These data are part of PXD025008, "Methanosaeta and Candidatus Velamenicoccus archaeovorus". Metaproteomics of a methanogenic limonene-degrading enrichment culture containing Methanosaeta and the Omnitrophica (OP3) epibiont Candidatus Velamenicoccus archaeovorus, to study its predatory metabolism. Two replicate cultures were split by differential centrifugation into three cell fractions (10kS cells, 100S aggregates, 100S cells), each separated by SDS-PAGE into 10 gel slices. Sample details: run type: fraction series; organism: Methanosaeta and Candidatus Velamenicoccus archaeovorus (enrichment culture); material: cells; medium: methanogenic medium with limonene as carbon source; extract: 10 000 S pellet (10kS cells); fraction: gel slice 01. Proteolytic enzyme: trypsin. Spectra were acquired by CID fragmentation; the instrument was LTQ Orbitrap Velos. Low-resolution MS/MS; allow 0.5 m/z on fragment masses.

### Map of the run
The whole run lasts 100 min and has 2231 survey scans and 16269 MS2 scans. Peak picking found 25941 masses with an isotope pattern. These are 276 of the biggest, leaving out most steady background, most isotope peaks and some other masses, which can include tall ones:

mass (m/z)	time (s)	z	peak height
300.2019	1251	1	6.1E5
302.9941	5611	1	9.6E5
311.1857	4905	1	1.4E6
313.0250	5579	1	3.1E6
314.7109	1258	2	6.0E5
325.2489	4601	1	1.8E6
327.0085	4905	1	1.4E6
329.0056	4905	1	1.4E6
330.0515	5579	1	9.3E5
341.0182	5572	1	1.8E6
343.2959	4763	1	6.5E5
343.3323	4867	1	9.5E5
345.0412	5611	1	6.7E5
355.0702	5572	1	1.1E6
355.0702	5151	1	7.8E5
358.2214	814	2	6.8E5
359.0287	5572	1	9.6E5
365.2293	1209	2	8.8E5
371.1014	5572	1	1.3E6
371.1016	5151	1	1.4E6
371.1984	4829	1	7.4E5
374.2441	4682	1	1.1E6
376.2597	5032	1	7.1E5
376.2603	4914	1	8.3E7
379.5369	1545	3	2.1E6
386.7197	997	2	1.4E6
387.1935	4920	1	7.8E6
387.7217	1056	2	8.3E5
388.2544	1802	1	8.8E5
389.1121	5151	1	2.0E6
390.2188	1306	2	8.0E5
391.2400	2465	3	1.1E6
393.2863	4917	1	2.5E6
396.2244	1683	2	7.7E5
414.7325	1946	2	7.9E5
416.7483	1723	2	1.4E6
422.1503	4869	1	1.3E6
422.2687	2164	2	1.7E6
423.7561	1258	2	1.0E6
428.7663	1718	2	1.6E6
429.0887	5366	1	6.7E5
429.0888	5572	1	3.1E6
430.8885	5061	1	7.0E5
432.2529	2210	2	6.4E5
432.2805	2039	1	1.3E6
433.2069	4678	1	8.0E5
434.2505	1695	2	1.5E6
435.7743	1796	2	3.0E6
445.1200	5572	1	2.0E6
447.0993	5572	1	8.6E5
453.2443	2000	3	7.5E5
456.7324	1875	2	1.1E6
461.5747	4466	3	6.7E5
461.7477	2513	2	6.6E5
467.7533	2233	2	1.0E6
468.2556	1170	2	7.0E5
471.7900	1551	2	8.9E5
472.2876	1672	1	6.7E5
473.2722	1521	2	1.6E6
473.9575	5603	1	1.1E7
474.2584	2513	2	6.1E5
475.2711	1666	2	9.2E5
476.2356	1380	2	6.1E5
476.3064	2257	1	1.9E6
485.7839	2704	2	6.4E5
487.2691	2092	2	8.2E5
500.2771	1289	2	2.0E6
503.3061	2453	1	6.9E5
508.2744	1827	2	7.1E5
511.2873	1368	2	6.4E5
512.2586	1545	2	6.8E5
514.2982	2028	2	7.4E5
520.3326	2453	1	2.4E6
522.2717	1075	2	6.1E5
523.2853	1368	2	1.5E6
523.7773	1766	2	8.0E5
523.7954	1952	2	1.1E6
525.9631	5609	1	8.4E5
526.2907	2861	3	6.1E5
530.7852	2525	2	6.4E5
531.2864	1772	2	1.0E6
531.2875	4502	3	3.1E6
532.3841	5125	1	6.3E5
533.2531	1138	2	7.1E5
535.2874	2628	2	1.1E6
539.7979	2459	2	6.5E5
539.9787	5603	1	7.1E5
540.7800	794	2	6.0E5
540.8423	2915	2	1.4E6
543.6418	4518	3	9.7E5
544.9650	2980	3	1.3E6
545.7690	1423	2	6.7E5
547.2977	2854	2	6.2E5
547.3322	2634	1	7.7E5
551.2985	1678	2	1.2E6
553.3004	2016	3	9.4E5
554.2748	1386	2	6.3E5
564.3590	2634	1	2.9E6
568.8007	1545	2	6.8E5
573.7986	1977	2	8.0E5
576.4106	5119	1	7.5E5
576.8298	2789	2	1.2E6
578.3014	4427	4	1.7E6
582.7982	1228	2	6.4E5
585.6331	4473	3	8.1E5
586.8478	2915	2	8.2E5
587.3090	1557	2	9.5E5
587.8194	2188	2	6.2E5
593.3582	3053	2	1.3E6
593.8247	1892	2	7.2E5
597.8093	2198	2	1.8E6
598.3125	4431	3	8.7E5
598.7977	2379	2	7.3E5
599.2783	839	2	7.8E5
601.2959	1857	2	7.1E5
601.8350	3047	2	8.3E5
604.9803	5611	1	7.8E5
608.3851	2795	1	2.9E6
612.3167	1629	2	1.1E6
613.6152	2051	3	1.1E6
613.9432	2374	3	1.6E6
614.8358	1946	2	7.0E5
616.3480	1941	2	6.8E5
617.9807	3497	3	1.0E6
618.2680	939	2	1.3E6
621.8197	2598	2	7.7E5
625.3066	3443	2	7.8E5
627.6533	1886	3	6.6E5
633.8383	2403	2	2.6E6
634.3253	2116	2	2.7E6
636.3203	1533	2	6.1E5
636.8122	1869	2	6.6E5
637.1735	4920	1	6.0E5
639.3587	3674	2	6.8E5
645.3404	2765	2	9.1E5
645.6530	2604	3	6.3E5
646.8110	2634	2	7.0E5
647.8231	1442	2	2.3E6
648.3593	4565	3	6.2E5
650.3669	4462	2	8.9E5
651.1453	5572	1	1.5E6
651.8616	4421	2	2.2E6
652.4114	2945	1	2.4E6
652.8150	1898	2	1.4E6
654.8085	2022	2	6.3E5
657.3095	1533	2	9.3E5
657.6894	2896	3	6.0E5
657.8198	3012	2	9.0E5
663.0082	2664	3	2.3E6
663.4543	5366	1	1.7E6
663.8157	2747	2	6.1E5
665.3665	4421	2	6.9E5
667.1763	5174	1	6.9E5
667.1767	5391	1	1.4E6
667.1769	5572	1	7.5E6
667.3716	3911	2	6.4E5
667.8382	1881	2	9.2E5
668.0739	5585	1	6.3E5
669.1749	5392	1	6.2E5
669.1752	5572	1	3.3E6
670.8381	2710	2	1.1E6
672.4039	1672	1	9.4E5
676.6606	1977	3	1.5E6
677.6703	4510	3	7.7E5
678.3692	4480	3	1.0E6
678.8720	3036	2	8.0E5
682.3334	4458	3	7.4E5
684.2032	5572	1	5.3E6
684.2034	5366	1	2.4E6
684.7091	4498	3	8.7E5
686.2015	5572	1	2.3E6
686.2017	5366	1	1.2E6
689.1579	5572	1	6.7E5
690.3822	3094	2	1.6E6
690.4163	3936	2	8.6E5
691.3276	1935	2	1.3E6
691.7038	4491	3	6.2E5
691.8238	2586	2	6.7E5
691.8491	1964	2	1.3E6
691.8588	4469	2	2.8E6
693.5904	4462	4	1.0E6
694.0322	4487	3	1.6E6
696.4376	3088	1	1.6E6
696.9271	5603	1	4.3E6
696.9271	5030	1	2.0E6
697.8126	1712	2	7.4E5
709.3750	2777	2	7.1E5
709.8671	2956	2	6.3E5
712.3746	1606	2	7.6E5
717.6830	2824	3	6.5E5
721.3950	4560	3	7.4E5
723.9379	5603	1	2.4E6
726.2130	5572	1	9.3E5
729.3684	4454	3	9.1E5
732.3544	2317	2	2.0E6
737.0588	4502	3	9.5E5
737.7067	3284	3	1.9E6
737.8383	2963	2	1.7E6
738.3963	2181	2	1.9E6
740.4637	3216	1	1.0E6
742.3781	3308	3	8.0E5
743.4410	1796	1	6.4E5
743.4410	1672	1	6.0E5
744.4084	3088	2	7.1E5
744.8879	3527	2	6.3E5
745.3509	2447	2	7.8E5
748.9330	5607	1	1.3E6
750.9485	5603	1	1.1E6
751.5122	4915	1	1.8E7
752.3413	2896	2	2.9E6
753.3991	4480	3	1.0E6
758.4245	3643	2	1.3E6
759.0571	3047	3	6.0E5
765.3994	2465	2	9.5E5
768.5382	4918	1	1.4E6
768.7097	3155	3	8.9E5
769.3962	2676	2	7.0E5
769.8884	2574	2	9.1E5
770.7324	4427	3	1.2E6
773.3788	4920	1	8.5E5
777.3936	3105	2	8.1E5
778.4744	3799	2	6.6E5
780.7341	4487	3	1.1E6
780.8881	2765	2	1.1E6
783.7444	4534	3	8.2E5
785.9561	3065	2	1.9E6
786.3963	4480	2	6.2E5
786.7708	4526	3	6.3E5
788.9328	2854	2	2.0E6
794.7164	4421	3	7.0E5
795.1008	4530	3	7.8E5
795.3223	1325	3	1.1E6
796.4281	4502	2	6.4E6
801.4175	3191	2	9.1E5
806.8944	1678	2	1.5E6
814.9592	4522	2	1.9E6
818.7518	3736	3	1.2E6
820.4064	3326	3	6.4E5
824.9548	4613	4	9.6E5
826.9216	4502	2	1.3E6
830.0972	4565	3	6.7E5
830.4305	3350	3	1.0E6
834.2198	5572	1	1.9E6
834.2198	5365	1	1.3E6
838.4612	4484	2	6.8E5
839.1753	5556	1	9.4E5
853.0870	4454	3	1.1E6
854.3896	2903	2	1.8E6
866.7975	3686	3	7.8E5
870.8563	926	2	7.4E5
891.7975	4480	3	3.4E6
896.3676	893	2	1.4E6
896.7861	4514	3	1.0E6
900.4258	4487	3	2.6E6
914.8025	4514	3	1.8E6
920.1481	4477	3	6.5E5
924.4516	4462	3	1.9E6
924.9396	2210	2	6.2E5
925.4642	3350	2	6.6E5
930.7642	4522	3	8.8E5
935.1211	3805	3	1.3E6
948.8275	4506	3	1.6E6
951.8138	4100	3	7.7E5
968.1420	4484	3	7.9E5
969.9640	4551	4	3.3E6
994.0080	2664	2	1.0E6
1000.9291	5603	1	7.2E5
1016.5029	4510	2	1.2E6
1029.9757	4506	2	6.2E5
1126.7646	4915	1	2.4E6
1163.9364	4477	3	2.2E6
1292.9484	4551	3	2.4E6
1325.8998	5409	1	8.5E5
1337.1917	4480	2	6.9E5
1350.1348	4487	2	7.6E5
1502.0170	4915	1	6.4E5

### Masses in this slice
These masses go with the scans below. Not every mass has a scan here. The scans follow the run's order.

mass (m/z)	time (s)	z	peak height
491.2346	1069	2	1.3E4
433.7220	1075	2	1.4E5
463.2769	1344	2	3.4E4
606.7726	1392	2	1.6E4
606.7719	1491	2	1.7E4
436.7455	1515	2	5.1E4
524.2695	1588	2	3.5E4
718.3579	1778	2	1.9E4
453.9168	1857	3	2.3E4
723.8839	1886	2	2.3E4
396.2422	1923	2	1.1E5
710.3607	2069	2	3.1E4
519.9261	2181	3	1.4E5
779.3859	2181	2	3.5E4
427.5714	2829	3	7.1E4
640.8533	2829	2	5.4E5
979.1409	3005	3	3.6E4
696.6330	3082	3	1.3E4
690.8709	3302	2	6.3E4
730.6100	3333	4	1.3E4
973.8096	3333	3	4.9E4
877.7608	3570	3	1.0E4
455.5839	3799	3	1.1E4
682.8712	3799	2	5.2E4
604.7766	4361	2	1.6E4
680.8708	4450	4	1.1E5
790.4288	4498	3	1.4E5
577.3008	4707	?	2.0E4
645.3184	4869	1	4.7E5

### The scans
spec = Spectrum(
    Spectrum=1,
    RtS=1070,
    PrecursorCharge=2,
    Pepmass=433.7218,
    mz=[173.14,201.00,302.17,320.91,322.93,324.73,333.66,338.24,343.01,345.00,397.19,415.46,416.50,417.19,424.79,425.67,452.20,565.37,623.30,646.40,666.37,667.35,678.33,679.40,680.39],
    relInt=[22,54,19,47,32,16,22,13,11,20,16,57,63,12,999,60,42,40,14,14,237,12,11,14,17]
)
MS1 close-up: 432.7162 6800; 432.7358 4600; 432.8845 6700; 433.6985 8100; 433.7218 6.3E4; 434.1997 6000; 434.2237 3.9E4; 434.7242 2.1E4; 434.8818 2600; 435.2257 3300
Interpretation: AETINYR [confident]
Explained peaks: precursor-18^2 = 424.79; y5 = 666.37; b2 = 201.00; y3 = 452.20; y4 = 565.37; y5^2 = 333.66; a2 = 173.14; y2 = 338.24; y5 isotope = 667.35

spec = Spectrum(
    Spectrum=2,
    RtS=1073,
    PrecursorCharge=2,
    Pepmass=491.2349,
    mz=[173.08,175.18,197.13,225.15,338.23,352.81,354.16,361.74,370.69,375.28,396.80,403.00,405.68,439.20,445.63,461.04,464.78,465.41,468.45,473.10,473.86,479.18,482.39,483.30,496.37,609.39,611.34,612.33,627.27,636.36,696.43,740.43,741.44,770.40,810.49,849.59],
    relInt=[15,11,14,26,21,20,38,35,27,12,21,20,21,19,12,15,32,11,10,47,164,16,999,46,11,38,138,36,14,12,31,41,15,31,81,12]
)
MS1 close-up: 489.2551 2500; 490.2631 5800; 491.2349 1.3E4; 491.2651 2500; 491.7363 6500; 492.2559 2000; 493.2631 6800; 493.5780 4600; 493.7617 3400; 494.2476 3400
Interpretation: not identified

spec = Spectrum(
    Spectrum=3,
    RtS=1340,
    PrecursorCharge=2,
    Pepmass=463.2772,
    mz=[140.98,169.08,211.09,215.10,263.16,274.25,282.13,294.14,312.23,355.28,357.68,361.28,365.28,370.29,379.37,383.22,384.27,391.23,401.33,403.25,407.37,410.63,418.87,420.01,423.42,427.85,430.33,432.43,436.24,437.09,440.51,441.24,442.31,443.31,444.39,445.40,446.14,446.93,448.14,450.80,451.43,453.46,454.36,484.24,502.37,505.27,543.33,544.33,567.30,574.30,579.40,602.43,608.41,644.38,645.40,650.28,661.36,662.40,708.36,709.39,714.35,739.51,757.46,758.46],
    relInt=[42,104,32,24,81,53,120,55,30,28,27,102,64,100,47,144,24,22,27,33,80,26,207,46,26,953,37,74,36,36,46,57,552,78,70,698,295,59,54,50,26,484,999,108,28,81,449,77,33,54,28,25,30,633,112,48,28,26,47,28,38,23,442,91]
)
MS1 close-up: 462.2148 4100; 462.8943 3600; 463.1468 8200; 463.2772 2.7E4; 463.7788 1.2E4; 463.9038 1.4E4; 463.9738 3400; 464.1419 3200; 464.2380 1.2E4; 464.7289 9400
Interpretation: APLTTPVAR [confident]
Explained peaks: precursor-18^2 = 454.36; y8^2 = 427.85; y6 = 644.38; y4 = 442.31; y5 = 543.33; y7 = 757.46; y8-18^2 = 418.87; b4 = 383.22; b3 = 282.13; y6 isotope = 645.40; b5 = 484.24; b2 = 169.08; y7-18^2 = 370.29; y7 isotope = 758.46; y5-18^2 = 263.16; y4 isotope = 443.31; y5 isotope = 544.33; b4-18 = 365.28; b4 isotope = 384.27; y7-18 = 739.51

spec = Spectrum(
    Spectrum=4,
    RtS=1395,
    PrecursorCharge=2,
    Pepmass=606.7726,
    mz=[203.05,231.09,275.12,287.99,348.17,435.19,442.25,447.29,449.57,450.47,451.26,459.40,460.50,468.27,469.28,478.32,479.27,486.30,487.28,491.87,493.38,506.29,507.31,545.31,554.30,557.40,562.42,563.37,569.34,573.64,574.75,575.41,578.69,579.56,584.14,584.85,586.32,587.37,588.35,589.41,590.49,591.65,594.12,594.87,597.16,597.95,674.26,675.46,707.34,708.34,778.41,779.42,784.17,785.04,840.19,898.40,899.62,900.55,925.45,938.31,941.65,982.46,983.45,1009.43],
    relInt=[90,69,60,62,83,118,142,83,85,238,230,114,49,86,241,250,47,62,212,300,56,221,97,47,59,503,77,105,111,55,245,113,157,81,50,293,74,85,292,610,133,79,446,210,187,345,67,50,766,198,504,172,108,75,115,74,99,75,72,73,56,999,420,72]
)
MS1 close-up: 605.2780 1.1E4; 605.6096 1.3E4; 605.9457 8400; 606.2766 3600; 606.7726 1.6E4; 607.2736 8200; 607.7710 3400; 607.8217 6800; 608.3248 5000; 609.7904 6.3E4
Interpretation: VMGM[Oxidation]APYGDAGK [confident]
Explained peaks: y10 = 982.46; y7 = 707.34; y8 = 778.41; y11^2 = 557.40; y10 isotope = 983.45; precursor-18^2 = 597.95; y10^2 = 491.87; a5 = 478.32; b5 = 506.29; y7 isotope = 708.34; y8 isotope = 779.42; b4 = 435.19; b5 isotope = 507.31; a2 = 203.05; y5 = 447.29; b9 = 938.31; b10 = 1009.43; y9 = 925.45; b2 = 231.09; b3 = 287.99; y3 = 275.12

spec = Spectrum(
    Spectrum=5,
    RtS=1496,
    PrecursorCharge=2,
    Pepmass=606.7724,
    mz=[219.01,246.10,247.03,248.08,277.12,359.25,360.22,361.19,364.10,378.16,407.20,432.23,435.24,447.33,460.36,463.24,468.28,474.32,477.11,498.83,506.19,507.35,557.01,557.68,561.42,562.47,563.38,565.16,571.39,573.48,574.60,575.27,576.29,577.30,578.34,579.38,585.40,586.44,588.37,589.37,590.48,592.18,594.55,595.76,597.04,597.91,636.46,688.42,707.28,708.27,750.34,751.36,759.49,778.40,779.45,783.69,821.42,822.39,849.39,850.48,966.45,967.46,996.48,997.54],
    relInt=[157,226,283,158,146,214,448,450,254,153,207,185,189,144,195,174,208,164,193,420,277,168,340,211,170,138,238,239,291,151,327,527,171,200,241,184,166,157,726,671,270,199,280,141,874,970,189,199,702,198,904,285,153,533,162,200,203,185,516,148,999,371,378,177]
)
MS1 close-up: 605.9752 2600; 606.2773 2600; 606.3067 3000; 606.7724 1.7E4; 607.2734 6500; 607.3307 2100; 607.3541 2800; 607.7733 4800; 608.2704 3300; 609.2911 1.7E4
Interpretation: TDFVNADSTDK [fairly confident]
Explained peaks: precursor-18^2 = 597.91; y7 = 750.34; y8 = 849.39; y9^2 = 498.83; y9 = 996.48; y7 isotope = 751.36; b3 = 364.10; y5 = 565.16; b5 = 577.30; a4 = 435.24; y6 = 636.46; y4-18 = 432.23; y9 isotope = 997.54; b4 = 463.24

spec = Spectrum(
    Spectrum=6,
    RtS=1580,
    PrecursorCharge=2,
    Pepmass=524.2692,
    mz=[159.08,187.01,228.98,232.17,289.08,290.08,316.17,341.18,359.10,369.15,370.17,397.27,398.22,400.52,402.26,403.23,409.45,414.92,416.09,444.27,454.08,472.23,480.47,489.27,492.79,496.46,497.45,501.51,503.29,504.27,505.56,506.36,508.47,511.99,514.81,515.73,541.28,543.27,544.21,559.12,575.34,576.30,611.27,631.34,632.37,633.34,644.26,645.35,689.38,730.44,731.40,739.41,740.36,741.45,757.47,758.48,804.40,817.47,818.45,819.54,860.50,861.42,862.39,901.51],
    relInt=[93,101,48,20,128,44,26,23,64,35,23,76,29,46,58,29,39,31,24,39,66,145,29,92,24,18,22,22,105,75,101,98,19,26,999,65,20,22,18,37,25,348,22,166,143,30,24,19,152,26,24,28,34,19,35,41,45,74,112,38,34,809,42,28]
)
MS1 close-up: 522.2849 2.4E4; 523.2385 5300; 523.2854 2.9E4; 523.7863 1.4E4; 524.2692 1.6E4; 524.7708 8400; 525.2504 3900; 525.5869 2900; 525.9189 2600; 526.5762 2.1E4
Interpretation: SVGDISN[Deamidated]NLK [tentative] or SVGDISNN[Deamidated]LK [tentative]
Explained peaks, assuming the first: precursor-18^2 = 514.81; y8 = 861.42; y5 = 576.30; y6 = 689.38; b5 = 472.23; y5^2 = 289.08; b2 = 187.01; a2 = 159.08; y4 = 489.27; b4 = 359.10; y7 = 804.40; y8 isotope = 862.39; a5 = 444.27; b9 = 901.51; b4-18 = 341.18; b6-18 = 541.28

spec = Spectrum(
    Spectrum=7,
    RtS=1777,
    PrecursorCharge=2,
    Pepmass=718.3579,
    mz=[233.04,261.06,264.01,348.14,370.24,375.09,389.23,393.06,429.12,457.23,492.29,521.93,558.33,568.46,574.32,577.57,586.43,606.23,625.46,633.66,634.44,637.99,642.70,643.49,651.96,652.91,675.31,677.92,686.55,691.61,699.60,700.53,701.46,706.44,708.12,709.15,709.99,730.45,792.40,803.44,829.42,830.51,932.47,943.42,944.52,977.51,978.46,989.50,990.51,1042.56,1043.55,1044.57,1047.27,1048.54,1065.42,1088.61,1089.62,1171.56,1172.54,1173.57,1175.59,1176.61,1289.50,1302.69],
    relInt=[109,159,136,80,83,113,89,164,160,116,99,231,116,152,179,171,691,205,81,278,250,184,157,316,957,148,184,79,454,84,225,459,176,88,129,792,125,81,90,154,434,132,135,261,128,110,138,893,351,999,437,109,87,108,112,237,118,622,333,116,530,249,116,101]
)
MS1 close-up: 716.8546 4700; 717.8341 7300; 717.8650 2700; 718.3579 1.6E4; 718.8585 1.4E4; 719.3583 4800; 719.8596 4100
Interpretation: M[Oxidation]ISVGEQTGQLEK [confident]
Explained peaks: y9 = 989.50; precursor-18^2 = 709.15; y11 = 1175.59; y9 isotope = 990.51; y11 isotope = 1176.61; y10 = 1088.61; y6 = 675.31; y5 = 574.32; b4-18 = 429.12; b2 = 261.06; y7 = 803.44; y8 = 932.47; y10 isotope = 1089.62; b12 = 1289.50; a2 = 233.04; y3 = 389.23; b3 = 348.14

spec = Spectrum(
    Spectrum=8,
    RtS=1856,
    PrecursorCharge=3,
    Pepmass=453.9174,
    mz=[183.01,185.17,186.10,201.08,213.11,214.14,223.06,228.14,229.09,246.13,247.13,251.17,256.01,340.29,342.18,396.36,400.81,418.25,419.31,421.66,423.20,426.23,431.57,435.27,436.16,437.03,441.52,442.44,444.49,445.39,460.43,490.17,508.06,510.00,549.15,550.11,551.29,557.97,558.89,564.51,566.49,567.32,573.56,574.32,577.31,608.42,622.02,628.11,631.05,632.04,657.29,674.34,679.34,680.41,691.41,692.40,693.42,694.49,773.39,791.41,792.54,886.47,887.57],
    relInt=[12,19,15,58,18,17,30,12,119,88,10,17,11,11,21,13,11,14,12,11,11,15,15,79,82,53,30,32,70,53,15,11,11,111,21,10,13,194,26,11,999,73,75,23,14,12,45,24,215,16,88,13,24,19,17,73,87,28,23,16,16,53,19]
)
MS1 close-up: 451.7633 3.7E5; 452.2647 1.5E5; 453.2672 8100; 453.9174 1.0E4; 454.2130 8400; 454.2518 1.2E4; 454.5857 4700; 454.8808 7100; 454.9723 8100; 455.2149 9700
Interpretation: VEIVKVDSEDVK [confident]
Explained peaks: y10^2 = 566.49; y11^2 = 631.05; b10^2 = 557.97; b2 = 229.09; y9^2 = 510.00; y2 = 246.13; b8^2 = 436.16; y6 = 692.40; a2 = 201.08; y11-18^2 = 622.02; y7-18 = 773.39; b3 = 342.18

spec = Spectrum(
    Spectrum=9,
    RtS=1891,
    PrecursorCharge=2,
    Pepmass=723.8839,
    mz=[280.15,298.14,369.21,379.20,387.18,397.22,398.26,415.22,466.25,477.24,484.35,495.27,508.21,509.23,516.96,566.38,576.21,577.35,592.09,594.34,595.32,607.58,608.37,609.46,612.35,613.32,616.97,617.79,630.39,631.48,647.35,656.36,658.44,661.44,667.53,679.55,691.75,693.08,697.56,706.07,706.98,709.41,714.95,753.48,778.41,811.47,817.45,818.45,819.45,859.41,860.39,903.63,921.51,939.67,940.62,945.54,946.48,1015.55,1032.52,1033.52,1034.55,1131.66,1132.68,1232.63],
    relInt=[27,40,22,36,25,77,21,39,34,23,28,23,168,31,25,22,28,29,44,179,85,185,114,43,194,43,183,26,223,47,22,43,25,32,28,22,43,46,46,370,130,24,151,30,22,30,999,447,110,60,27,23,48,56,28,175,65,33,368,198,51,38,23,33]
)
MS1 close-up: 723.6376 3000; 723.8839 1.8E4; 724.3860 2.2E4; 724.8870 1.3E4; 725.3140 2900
Interpretation: LTTVSQPIVEM[Oxidation]GR [confident]
Explained peaks: y7 = 817.45; y7 isotope = 818.45; y9 = 1032.52; b6 = 630.39; y9 isotope = 1033.52; b6-18 = 612.35; y11^2 = 616.97; y8 = 945.54; y4 = 508.21; precursor-18^2 = 714.95; b4-18 = 397.22; y8 isotope = 946.48; b9 = 939.67; b9-18 = 921.51; b6 isotope = 631.48; b3-18 = 298.14; b4 = 415.22; y10 = 1131.66; y3 = 379.20; y11 = 1232.63; y9-17 = 1015.55; y4 isotope = 509.23; b5-18 = 484.35; b9 isotope = 940.62; y12^2 = 667.53; b7-18 = 709.41; y10 isotope = 1132.68; y10^2 = 566.38

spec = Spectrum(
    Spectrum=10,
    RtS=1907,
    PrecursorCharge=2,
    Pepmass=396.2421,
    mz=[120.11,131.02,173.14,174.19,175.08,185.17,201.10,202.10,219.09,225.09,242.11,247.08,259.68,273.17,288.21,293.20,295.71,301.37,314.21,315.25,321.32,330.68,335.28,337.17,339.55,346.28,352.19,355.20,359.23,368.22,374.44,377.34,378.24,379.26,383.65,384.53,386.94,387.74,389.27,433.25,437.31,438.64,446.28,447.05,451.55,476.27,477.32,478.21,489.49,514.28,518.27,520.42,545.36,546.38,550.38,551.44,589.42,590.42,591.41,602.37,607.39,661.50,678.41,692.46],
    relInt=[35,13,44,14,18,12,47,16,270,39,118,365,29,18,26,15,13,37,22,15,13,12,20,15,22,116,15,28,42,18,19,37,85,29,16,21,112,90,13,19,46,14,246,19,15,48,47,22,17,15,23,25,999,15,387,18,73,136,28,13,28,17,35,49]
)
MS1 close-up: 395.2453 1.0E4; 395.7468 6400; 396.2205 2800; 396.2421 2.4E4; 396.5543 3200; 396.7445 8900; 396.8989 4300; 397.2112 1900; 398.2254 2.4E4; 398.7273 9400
Interpretation: VFVSALR [confident]
Explained peaks: y5 = 545.36; b2 = 247.08; a2 = 219.09; y4 = 446.28; b3 = 346.28; a6 = 589.42; y6 = 692.46; a5 = 476.27; y3 = 359.23; F immonium = 120.11; y2 = 288.21; y5 isotope = 546.38

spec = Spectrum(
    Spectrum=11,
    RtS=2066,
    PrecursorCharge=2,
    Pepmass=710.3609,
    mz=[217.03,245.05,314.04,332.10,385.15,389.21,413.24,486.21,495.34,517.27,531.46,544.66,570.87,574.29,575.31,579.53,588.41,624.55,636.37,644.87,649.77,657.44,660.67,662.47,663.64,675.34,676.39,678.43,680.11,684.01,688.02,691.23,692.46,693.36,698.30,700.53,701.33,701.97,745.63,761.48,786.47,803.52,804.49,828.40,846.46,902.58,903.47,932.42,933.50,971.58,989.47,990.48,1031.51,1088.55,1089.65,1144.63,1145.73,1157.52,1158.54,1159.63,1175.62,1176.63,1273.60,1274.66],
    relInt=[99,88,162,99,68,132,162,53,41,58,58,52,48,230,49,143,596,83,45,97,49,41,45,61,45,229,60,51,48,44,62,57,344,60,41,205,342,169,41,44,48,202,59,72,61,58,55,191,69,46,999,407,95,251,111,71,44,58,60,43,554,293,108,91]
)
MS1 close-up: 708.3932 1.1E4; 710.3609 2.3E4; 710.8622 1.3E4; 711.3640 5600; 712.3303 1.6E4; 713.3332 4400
Relative to scan 7, the neutral mass is about 15.99 Da lighter. The peaks in common include that scan's y3, y5, y6, y7, y8, y9, y10 and y11. Moved by the same mass: that scan's b2 to 245.05, b3 to 332.10, b12 to 1273.60.
Interpretation: MISVGEQTGQLEK [confident]
Explained peaks: y9 = 989.47; y11^2 = 588.41; y11 = 1175.62; y9 isotope = 990.48; precursor-18^2 = 701.33; y11 isotope = 1176.63; y10 = 1088.55; y5 = 574.29; y6 = 675.34; y7 = 803.52; y8 = 932.42; b4-18 = 413.24; b3-18 = 314.04; y3 = 389.21; y10 isotope = 1089.65; b12 = 1273.60; b3 = 332.10; a2 = 217.03; y12^2 = 644.87; b10 = 1031.51; b12 isotope = 1274.66; b2 = 245.05; b8-18 = 828.40; b11 = 1144.63; y8 isotope = 933.50; b8 = 846.46; y6 isotope = 676.39; y11-17 = 1158.54; y7 isotope = 804.49; y4 = 517.27; y11-18 = 1157.52; y5 isotope = 575.31; y7-17 = 786.47; y9-18 = 971.58; b11 isotope = 1145.73; y11-17 isotope = 1159.63; y9^2 = 495.34; y6-18 = 657.44

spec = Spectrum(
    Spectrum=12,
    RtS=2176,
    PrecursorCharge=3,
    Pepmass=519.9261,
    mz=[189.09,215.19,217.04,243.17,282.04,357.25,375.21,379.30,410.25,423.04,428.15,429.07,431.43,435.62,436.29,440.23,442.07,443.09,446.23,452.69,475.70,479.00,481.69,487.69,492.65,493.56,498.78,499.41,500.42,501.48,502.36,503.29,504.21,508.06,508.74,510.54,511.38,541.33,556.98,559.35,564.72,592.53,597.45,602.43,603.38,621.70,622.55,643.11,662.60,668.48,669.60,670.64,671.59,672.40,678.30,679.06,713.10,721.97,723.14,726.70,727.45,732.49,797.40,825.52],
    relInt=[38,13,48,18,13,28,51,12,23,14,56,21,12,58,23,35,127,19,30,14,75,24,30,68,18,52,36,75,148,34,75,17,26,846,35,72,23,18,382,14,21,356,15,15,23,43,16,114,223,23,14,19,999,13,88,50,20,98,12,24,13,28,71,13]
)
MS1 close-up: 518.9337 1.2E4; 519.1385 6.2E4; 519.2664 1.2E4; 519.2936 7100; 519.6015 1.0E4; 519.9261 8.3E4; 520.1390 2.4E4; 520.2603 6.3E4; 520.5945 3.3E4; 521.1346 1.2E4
Interpretation: DTGTALEINAHPYR [confident]
Explained peaks: y12^2 = 671.59; y9^2 = 556.98; y10^2 = 592.53; y12-18^2 = 662.60; y8^2 = 500.42; y12-18^3 = 442.07; y11^2 or y5 = 643.11; y13^2 = 721.97; b5-18 = 428.15; b4 = 375.21; b2 = 217.04; a2 = 189.09; b5 = 446.23; b5-18 isotope = 429.07

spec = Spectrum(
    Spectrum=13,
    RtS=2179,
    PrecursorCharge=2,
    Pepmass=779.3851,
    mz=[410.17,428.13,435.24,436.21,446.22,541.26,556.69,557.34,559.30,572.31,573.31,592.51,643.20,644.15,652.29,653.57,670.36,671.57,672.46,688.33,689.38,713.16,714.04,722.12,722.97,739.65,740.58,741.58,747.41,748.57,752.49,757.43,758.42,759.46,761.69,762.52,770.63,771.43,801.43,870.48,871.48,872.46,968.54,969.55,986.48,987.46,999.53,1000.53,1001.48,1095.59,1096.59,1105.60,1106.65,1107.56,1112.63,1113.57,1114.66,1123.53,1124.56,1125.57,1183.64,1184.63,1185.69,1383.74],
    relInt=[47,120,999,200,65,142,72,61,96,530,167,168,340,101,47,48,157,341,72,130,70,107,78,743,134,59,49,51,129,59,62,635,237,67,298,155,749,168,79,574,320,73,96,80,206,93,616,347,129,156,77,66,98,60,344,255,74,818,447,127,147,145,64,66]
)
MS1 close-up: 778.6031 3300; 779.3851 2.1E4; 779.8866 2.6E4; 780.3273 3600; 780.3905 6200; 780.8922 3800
Same neutral mass as scan 12, at another charge and at about the same time. Shared peaks include scan 12's b5, y10^2, y12^2 and y13^2.
Interpretation: DTGTALEINAHPYR [confident]
Explained peaks: y3 = 435.24; b11 = 1123.53; precursor-18^2 = 770.63; y13^2 = 722.12; y6 = 757.43; y8 = 999.53; y7 = 870.48; y4 = 572.31; b11 isotope = 1124.56; y8 isotope = 1000.53; y9 = 1112.63; y12^2 = 671.57; y5 or y11^2 = 643.20; y7 isotope = 871.48; y9 isotope = 1113.57; y6 isotope = 758.42; b10 = 986.48; y3 isotope = 436.21; y10^2 = 592.51; y4 isotope = 573.31; b7-18 = 670.36; y9-17 or a11 = 1095.59; y10 = 1183.64; b6-18 = 541.26; b7 = 688.33; b5-18 = 428.13; b6 = 559.30; b10-18 = 968.54; b10 isotope = 987.46; b8 = 801.43; b7 isotope = 689.38; b11-18 = 1105.60; b13 = 1383.74; b5 = 446.22

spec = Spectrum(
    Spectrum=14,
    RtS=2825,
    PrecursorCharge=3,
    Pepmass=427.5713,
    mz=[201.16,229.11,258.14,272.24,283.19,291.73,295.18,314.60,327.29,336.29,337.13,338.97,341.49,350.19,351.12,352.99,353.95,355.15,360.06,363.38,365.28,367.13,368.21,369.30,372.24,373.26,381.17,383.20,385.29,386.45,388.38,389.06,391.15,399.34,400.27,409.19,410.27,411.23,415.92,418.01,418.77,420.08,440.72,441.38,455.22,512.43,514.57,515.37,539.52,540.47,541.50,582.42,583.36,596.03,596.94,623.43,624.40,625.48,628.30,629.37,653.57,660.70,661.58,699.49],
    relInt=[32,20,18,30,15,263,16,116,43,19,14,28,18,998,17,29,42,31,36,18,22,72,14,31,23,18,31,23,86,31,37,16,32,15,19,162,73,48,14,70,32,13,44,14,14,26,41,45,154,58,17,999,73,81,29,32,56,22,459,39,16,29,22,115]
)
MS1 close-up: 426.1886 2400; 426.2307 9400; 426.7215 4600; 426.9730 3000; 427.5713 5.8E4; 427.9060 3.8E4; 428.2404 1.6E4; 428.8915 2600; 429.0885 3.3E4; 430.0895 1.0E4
Interpretation: AWEQLAPLPQK [confident]
Explained peaks: y5 = 582.42; b6^2 = 350.19; b5 = 628.30; y5^2 = 291.73; b5^2 = 314.60; b6 = 699.49; y5 isotope = 583.36; b4 = 515.37; y6^2 = 327.29; b5 isotope = 629.37; y9^2 = 512.43; y3 = 372.24

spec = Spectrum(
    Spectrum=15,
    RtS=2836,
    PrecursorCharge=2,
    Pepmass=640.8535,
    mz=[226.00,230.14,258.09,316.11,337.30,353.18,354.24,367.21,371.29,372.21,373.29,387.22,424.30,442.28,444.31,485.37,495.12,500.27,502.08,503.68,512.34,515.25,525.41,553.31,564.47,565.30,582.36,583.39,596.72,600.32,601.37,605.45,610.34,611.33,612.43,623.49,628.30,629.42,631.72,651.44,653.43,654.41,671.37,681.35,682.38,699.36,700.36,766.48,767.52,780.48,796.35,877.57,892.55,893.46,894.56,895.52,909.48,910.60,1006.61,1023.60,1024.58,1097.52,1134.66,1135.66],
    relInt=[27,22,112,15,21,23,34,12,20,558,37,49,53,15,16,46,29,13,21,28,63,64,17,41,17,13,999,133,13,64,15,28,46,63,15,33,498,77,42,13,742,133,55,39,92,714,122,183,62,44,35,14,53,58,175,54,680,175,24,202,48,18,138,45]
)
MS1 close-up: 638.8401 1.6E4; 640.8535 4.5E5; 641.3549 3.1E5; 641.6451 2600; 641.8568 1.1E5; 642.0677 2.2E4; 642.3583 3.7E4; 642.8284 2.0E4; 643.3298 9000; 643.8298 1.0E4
Same neutral mass as scan 14, in a different charge state and at about the same time. Shared peaks include scan 14's b4, b5, b6, y3, y5 and y9^2.
Interpretation: AWEQLAPLPQK [confident]
Explained peaks: y5 = 582.36; y6 = 653.43; b6 = 699.36; b8 = 909.48; y3 = 372.21; b5 = 628.30; y9 = 1023.60; y7 = 766.48; b8 isotope = 910.60; y8 = 894.56; b10 = 1134.66; y6 isotope = 654.41; y5 isotope = 583.39; b6 isotope = 700.36; b2 = 258.09; b6-17 = 682.38; b5 isotope = 629.42; b4 = 515.25; a5 = 600.32; b5-17 = 611.33; y9^2 = 512.34; y7 isotope = 767.52; a6 = 671.37; y8 isotope = 895.52; b8-17 = 892.55; b3 = 387.22; y9 isotope = 1024.58; y4 = 485.37; b5-18 = 610.34; b10 isotope = 1135.66; b6-18 = 681.35; y3 isotope = 373.29; b7 = 796.35; y3-18 = 354.24; y10^2 = 605.45; a2 = 230.14; b5-17 isotope = 612.43

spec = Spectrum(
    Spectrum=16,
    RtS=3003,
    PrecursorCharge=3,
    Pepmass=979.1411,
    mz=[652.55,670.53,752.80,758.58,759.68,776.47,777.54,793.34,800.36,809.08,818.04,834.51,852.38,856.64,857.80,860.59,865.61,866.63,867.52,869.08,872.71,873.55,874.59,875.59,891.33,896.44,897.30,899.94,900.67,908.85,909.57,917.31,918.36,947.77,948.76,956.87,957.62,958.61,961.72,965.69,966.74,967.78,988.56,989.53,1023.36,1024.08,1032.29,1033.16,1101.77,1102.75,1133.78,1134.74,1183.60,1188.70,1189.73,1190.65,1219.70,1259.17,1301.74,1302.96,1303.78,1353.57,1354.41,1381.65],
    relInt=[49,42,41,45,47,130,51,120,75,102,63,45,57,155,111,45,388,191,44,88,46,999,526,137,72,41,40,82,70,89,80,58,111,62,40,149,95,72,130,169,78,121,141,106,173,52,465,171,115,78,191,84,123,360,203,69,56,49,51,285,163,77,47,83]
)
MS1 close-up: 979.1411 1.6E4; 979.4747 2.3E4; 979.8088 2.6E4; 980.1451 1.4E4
Interpretation: TETPAAVSYHM[Oxidation]NNTTISLDPSSSIAGVR [fairly confident]
Explained peaks: y9 = 873.55; b19^2 = 1032.29; b16-18^2 = 865.61; y12 = 1188.70; y25^2 or b25^2 = 1302.96; y12 isotope = 1189.73; y21^2 = 1133.78; b18-18^2 = 965.69; y10 = 988.56; y8 = 776.47; y11 = 1101.77; b17^2 = 918.36; y10 isotope = 989.53; b15-18^2 = 809.08; y25^3 = 869.08; b27^2 = 1381.65; y11 isotope = 1102.75; b15^2 = 818.04; y13 = 1301.74; y8 isotope = 777.54; b7 = 670.53

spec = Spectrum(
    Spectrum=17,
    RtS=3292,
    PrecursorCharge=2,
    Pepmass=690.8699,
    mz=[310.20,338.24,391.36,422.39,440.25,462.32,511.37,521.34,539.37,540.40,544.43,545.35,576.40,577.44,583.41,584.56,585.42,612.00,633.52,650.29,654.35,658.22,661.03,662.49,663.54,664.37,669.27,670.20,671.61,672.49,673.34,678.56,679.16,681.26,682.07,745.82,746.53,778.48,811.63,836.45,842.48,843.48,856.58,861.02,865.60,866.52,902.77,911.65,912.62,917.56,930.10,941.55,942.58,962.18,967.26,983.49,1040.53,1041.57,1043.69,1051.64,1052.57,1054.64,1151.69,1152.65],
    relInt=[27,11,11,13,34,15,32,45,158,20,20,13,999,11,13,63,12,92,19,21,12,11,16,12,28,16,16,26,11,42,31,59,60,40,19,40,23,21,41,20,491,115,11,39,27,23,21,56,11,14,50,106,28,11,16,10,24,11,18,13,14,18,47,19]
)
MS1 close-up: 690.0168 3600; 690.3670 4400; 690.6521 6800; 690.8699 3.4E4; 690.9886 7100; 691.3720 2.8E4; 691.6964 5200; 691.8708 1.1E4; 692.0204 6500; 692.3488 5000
Interpretation: TGAPIVPM[Oxidation]FIYR [confident]
Explained peaks: y9^2 = 576.40; y6 = 842.48; b6 = 539.37; y6 isotope = 843.48; y7 = 941.55; y10^2 = 612.00; y9 = 1151.69; b6-18 = 521.34; b5 = 440.25; a6 = 511.37; y7 isotope = 942.58; b4-17 = 310.20; b6 isotope = 540.40; y9 isotope = 1152.65

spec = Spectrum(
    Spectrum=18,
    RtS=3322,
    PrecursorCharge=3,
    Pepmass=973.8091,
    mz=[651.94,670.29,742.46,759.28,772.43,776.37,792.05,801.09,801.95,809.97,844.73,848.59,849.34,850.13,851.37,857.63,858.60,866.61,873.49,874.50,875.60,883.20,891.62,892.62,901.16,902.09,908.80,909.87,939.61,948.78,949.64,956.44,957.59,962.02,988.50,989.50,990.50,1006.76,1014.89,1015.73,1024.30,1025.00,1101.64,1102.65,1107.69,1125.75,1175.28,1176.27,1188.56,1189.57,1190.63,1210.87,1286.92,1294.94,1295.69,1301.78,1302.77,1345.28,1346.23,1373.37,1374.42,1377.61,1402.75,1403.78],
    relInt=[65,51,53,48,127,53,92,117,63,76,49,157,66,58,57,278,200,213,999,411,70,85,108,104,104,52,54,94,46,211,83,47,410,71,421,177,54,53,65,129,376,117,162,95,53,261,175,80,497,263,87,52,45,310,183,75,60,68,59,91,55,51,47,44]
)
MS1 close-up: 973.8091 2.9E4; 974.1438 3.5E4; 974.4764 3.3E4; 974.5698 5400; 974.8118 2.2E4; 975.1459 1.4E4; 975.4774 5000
Compared with scan 16, this peptide measures about 16.00 Da lighter. Recurring here: scan 16's b7, y8, y9, y10, y11 and y13. Moved by the same mass, divided by the ion's charge: that scan's b17^2 to 909.87, b19^2 to 1024.30, b27^2 to 1373.37, y21^2 to 1125.75.
Interpretation: TETPAAVSYHMNNTTISLDPSSSIAGVR [confident]
Explained peaks: y9 = 873.49; b11 or y12 = 1188.56; y10 = 988.50; y9 isotope = 874.50; b18-18^2 = 957.59; b19^2 = 1024.30; y25^2 or b25^2 = 1294.94; y21^2 = 1125.75; y17^2 or b16^2 = 866.61; y10 isotope = 989.50; y22^2 = 1175.28; y11 = 1101.64; b17-18^2 = 901.16; y11 isotope = 1102.65; b17^2 = 909.87; b27^2 = 1373.37; y13 = 1301.78; y26^2 = 1345.28; y13 isotope = 1302.77; y8 = 776.37; b7 = 670.29; y14 = 1402.75; y14 isotope = 1403.78

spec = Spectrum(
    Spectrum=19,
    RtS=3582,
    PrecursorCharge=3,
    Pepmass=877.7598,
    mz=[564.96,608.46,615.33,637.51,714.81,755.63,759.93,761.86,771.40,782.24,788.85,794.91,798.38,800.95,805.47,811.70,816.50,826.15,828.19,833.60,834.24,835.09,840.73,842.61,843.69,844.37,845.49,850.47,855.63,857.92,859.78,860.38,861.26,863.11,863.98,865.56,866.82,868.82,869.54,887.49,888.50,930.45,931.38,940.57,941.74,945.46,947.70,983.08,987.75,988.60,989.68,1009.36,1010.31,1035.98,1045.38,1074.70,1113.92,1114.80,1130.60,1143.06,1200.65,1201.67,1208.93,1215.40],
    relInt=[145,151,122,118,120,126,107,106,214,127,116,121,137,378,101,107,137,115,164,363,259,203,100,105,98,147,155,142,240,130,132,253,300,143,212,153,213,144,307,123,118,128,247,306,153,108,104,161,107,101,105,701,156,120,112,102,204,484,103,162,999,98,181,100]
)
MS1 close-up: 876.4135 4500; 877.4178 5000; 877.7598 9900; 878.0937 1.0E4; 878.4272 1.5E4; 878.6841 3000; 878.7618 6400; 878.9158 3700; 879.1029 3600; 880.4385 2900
Interpretation: none found

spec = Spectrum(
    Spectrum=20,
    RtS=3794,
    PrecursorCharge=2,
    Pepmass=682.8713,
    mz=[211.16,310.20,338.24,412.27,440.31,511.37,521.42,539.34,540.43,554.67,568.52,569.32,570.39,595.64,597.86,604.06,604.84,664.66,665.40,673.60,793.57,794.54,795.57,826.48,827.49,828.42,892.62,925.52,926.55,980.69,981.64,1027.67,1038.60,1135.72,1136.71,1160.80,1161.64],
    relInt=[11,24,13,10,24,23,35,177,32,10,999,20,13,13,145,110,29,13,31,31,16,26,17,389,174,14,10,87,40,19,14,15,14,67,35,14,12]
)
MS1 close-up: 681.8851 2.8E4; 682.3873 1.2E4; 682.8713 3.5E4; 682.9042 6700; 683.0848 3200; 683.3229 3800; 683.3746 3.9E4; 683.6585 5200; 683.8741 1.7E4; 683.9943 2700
Relative to scan 17, the neutral mass is about 16.00 Da lighter. Recurring here: scan 17's b5 and b6. Shifted by that mass, divided by the ion's charge: scan 17's y6 to 826.48, y7 to 925.52, y9 to 1135.72, y9^2 to 568.52, y10^2 to 604.06.
Interpretation: TGAPIVPMFIYR [confident]
Explained peaks: y9^2 = 568.52; y6 = 826.48; b6 = 539.34; y6 isotope = 827.49; y10^2 = 604.06; y7 = 925.52; y9 = 1135.72; y7 isotope = 926.55; y9 isotope = 1136.71; b6-18 = 521.42; b6 isotope = 540.43; b4-17 = 310.20; b5 = 440.31; a6 = 511.37; y2 = 338.24

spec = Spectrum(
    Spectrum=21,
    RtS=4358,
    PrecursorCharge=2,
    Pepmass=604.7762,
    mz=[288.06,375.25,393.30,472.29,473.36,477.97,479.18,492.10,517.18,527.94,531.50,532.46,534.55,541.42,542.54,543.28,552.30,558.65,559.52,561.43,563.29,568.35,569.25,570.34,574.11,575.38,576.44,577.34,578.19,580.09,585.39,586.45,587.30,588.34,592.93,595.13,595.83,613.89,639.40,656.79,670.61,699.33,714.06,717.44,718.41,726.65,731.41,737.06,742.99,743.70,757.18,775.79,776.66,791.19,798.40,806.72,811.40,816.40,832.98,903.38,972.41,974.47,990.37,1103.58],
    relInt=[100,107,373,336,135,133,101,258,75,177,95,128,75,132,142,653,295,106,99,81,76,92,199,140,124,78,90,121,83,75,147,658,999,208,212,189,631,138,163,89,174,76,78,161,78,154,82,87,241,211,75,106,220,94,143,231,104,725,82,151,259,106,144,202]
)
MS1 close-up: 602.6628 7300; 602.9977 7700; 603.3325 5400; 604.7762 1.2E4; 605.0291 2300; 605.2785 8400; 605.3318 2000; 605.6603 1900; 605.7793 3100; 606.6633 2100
Interpretation: FSYGDFVSSLS [confident]
Explained peaks: b7 = 816.40; precursor-18^2 = 595.83; y4 = 393.30; b5-18 = 552.30; b9-18 = 972.41; b10 = 1103.58; y6 = 639.40; b6 = 717.44; b8 = 903.38; b7-18 = 798.40; y4-18 = 375.25; y9 = 974.47; y8 = 811.40; b6 isotope = 718.41; b6-18 = 699.33

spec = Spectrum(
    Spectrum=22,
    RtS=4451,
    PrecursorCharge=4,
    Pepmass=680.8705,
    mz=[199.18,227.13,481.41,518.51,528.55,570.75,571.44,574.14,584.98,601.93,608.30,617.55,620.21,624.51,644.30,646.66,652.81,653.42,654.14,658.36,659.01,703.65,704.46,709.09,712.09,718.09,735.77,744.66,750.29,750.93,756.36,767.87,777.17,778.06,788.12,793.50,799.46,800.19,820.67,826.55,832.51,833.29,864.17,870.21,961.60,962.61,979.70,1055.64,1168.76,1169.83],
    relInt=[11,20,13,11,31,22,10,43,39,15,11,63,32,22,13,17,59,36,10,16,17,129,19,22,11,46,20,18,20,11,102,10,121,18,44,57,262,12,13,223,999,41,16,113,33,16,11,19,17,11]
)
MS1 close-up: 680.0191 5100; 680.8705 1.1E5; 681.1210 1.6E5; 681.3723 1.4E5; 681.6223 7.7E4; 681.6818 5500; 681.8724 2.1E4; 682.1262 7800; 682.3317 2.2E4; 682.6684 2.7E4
Interpretation: ILVEDITDRIFTASGKPVLDQYAR [confident]
Explained peaks: y22^3 = 832.51; y21^3 = 799.46; y13^2 = 703.65; y14^2 = 777.17; y23^3 = 870.21; y20^3 = 756.36; y11^2 = 617.55; y19^3 = 718.09; b14^2 = 788.12; y10^2 = 574.14; b10^2 = 584.98; y8 = 961.60; b9^2 = 528.55; b12^2 = 709.09; y8 isotope = 962.61

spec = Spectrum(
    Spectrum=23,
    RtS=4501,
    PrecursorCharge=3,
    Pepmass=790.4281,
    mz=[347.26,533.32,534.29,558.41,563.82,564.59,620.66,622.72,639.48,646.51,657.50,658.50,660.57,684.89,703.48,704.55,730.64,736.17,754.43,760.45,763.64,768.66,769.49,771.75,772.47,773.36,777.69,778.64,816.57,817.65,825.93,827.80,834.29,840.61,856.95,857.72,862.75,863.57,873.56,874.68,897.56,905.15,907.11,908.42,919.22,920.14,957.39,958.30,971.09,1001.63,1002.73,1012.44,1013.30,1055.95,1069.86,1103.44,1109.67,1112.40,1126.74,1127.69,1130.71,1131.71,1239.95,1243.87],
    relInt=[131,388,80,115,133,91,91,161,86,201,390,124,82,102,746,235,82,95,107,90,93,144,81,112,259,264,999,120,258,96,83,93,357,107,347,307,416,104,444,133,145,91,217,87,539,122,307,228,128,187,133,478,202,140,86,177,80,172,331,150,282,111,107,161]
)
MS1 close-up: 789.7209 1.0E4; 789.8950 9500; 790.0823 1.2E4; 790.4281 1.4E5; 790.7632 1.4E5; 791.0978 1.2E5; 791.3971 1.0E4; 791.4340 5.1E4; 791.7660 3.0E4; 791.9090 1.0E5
Interpretation: ITDVEVNQNIIEQGLGIWSLK [confident]
Explained peaks: b14^2 = 777.69; y6 = 703.48; b17^2 = 919.22; b18^2 = 1012.44; y8 = 873.56; b16^2 = 862.75; b6 = 657.50; y4 = 533.32; b15^2 = 834.29; y15^2 = 856.95; b10 = 1126.74; y10 = 1130.71; y7 = 816.57; y6 isotope = 704.55; y5 = 646.51; y9 = 1001.63; b20^2 = 1112.40; y11 = 1243.87; y11^2 = 622.72; b10 isotope = 1127.69; b14-18^2 = 768.66; b19^2 = 1055.95; b10^2 = 563.82; y9 isotope = 1002.73; y8 isotope = 874.68; y3 = 347.26; y17^2 = 971.09; b6 isotope = 658.50; b5 = 558.41; y10 isotope = 1131.71; b7-17 = 754.43; b12^2 = 684.89; y7 isotope = 817.65; y13^2 = 736.17; b11^2 = 620.66; y4 isotope = 534.29

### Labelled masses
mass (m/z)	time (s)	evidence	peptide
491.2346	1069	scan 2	unassigned
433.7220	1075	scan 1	AETINYR
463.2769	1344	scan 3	APLTTPVAR
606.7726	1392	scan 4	VMGM[Oxidation]APYGDAGK
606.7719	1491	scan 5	TDFVNADSTDK
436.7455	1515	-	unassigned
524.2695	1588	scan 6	SVGDISN[Deamidated]NLK (site uncertain)
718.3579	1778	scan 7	M[Oxidation]ISVGEQTGQLEK
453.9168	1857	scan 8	VEIVKVDSEDVK
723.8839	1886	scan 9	LTTVSQPIVEM[Oxidation]GR
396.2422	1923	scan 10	VFVSALR
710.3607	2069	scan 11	MISVGEQTGQLEK
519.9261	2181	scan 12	DTGTALEINAHPYR
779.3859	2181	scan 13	DTGTALEINAHPYR
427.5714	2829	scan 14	AWEQLAPLPQK
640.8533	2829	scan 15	AWEQLAPLPQK
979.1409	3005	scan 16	TETPAAVSYHM[Oxidation]NNTTISLDPSSSIAGVR
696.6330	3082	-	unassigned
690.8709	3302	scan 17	TGAPIVPM[Oxidation]FIYR
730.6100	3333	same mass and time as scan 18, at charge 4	TETPAAVSYHMNNTTISLDPSSSIAGVR
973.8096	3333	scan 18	TETPAAVSYHMNNTTISLDPSSSIAGVR
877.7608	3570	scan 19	unassigned
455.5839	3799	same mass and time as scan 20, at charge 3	TGAPIVPMFIYR
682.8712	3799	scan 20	TGAPIVPMFIYR
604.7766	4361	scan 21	FSYGDFVSSLS
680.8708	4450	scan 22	ILVEDITDRIFTASGKPVLDQYAR
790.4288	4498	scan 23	ITDVEVNQNIIEQGLGIWSLK
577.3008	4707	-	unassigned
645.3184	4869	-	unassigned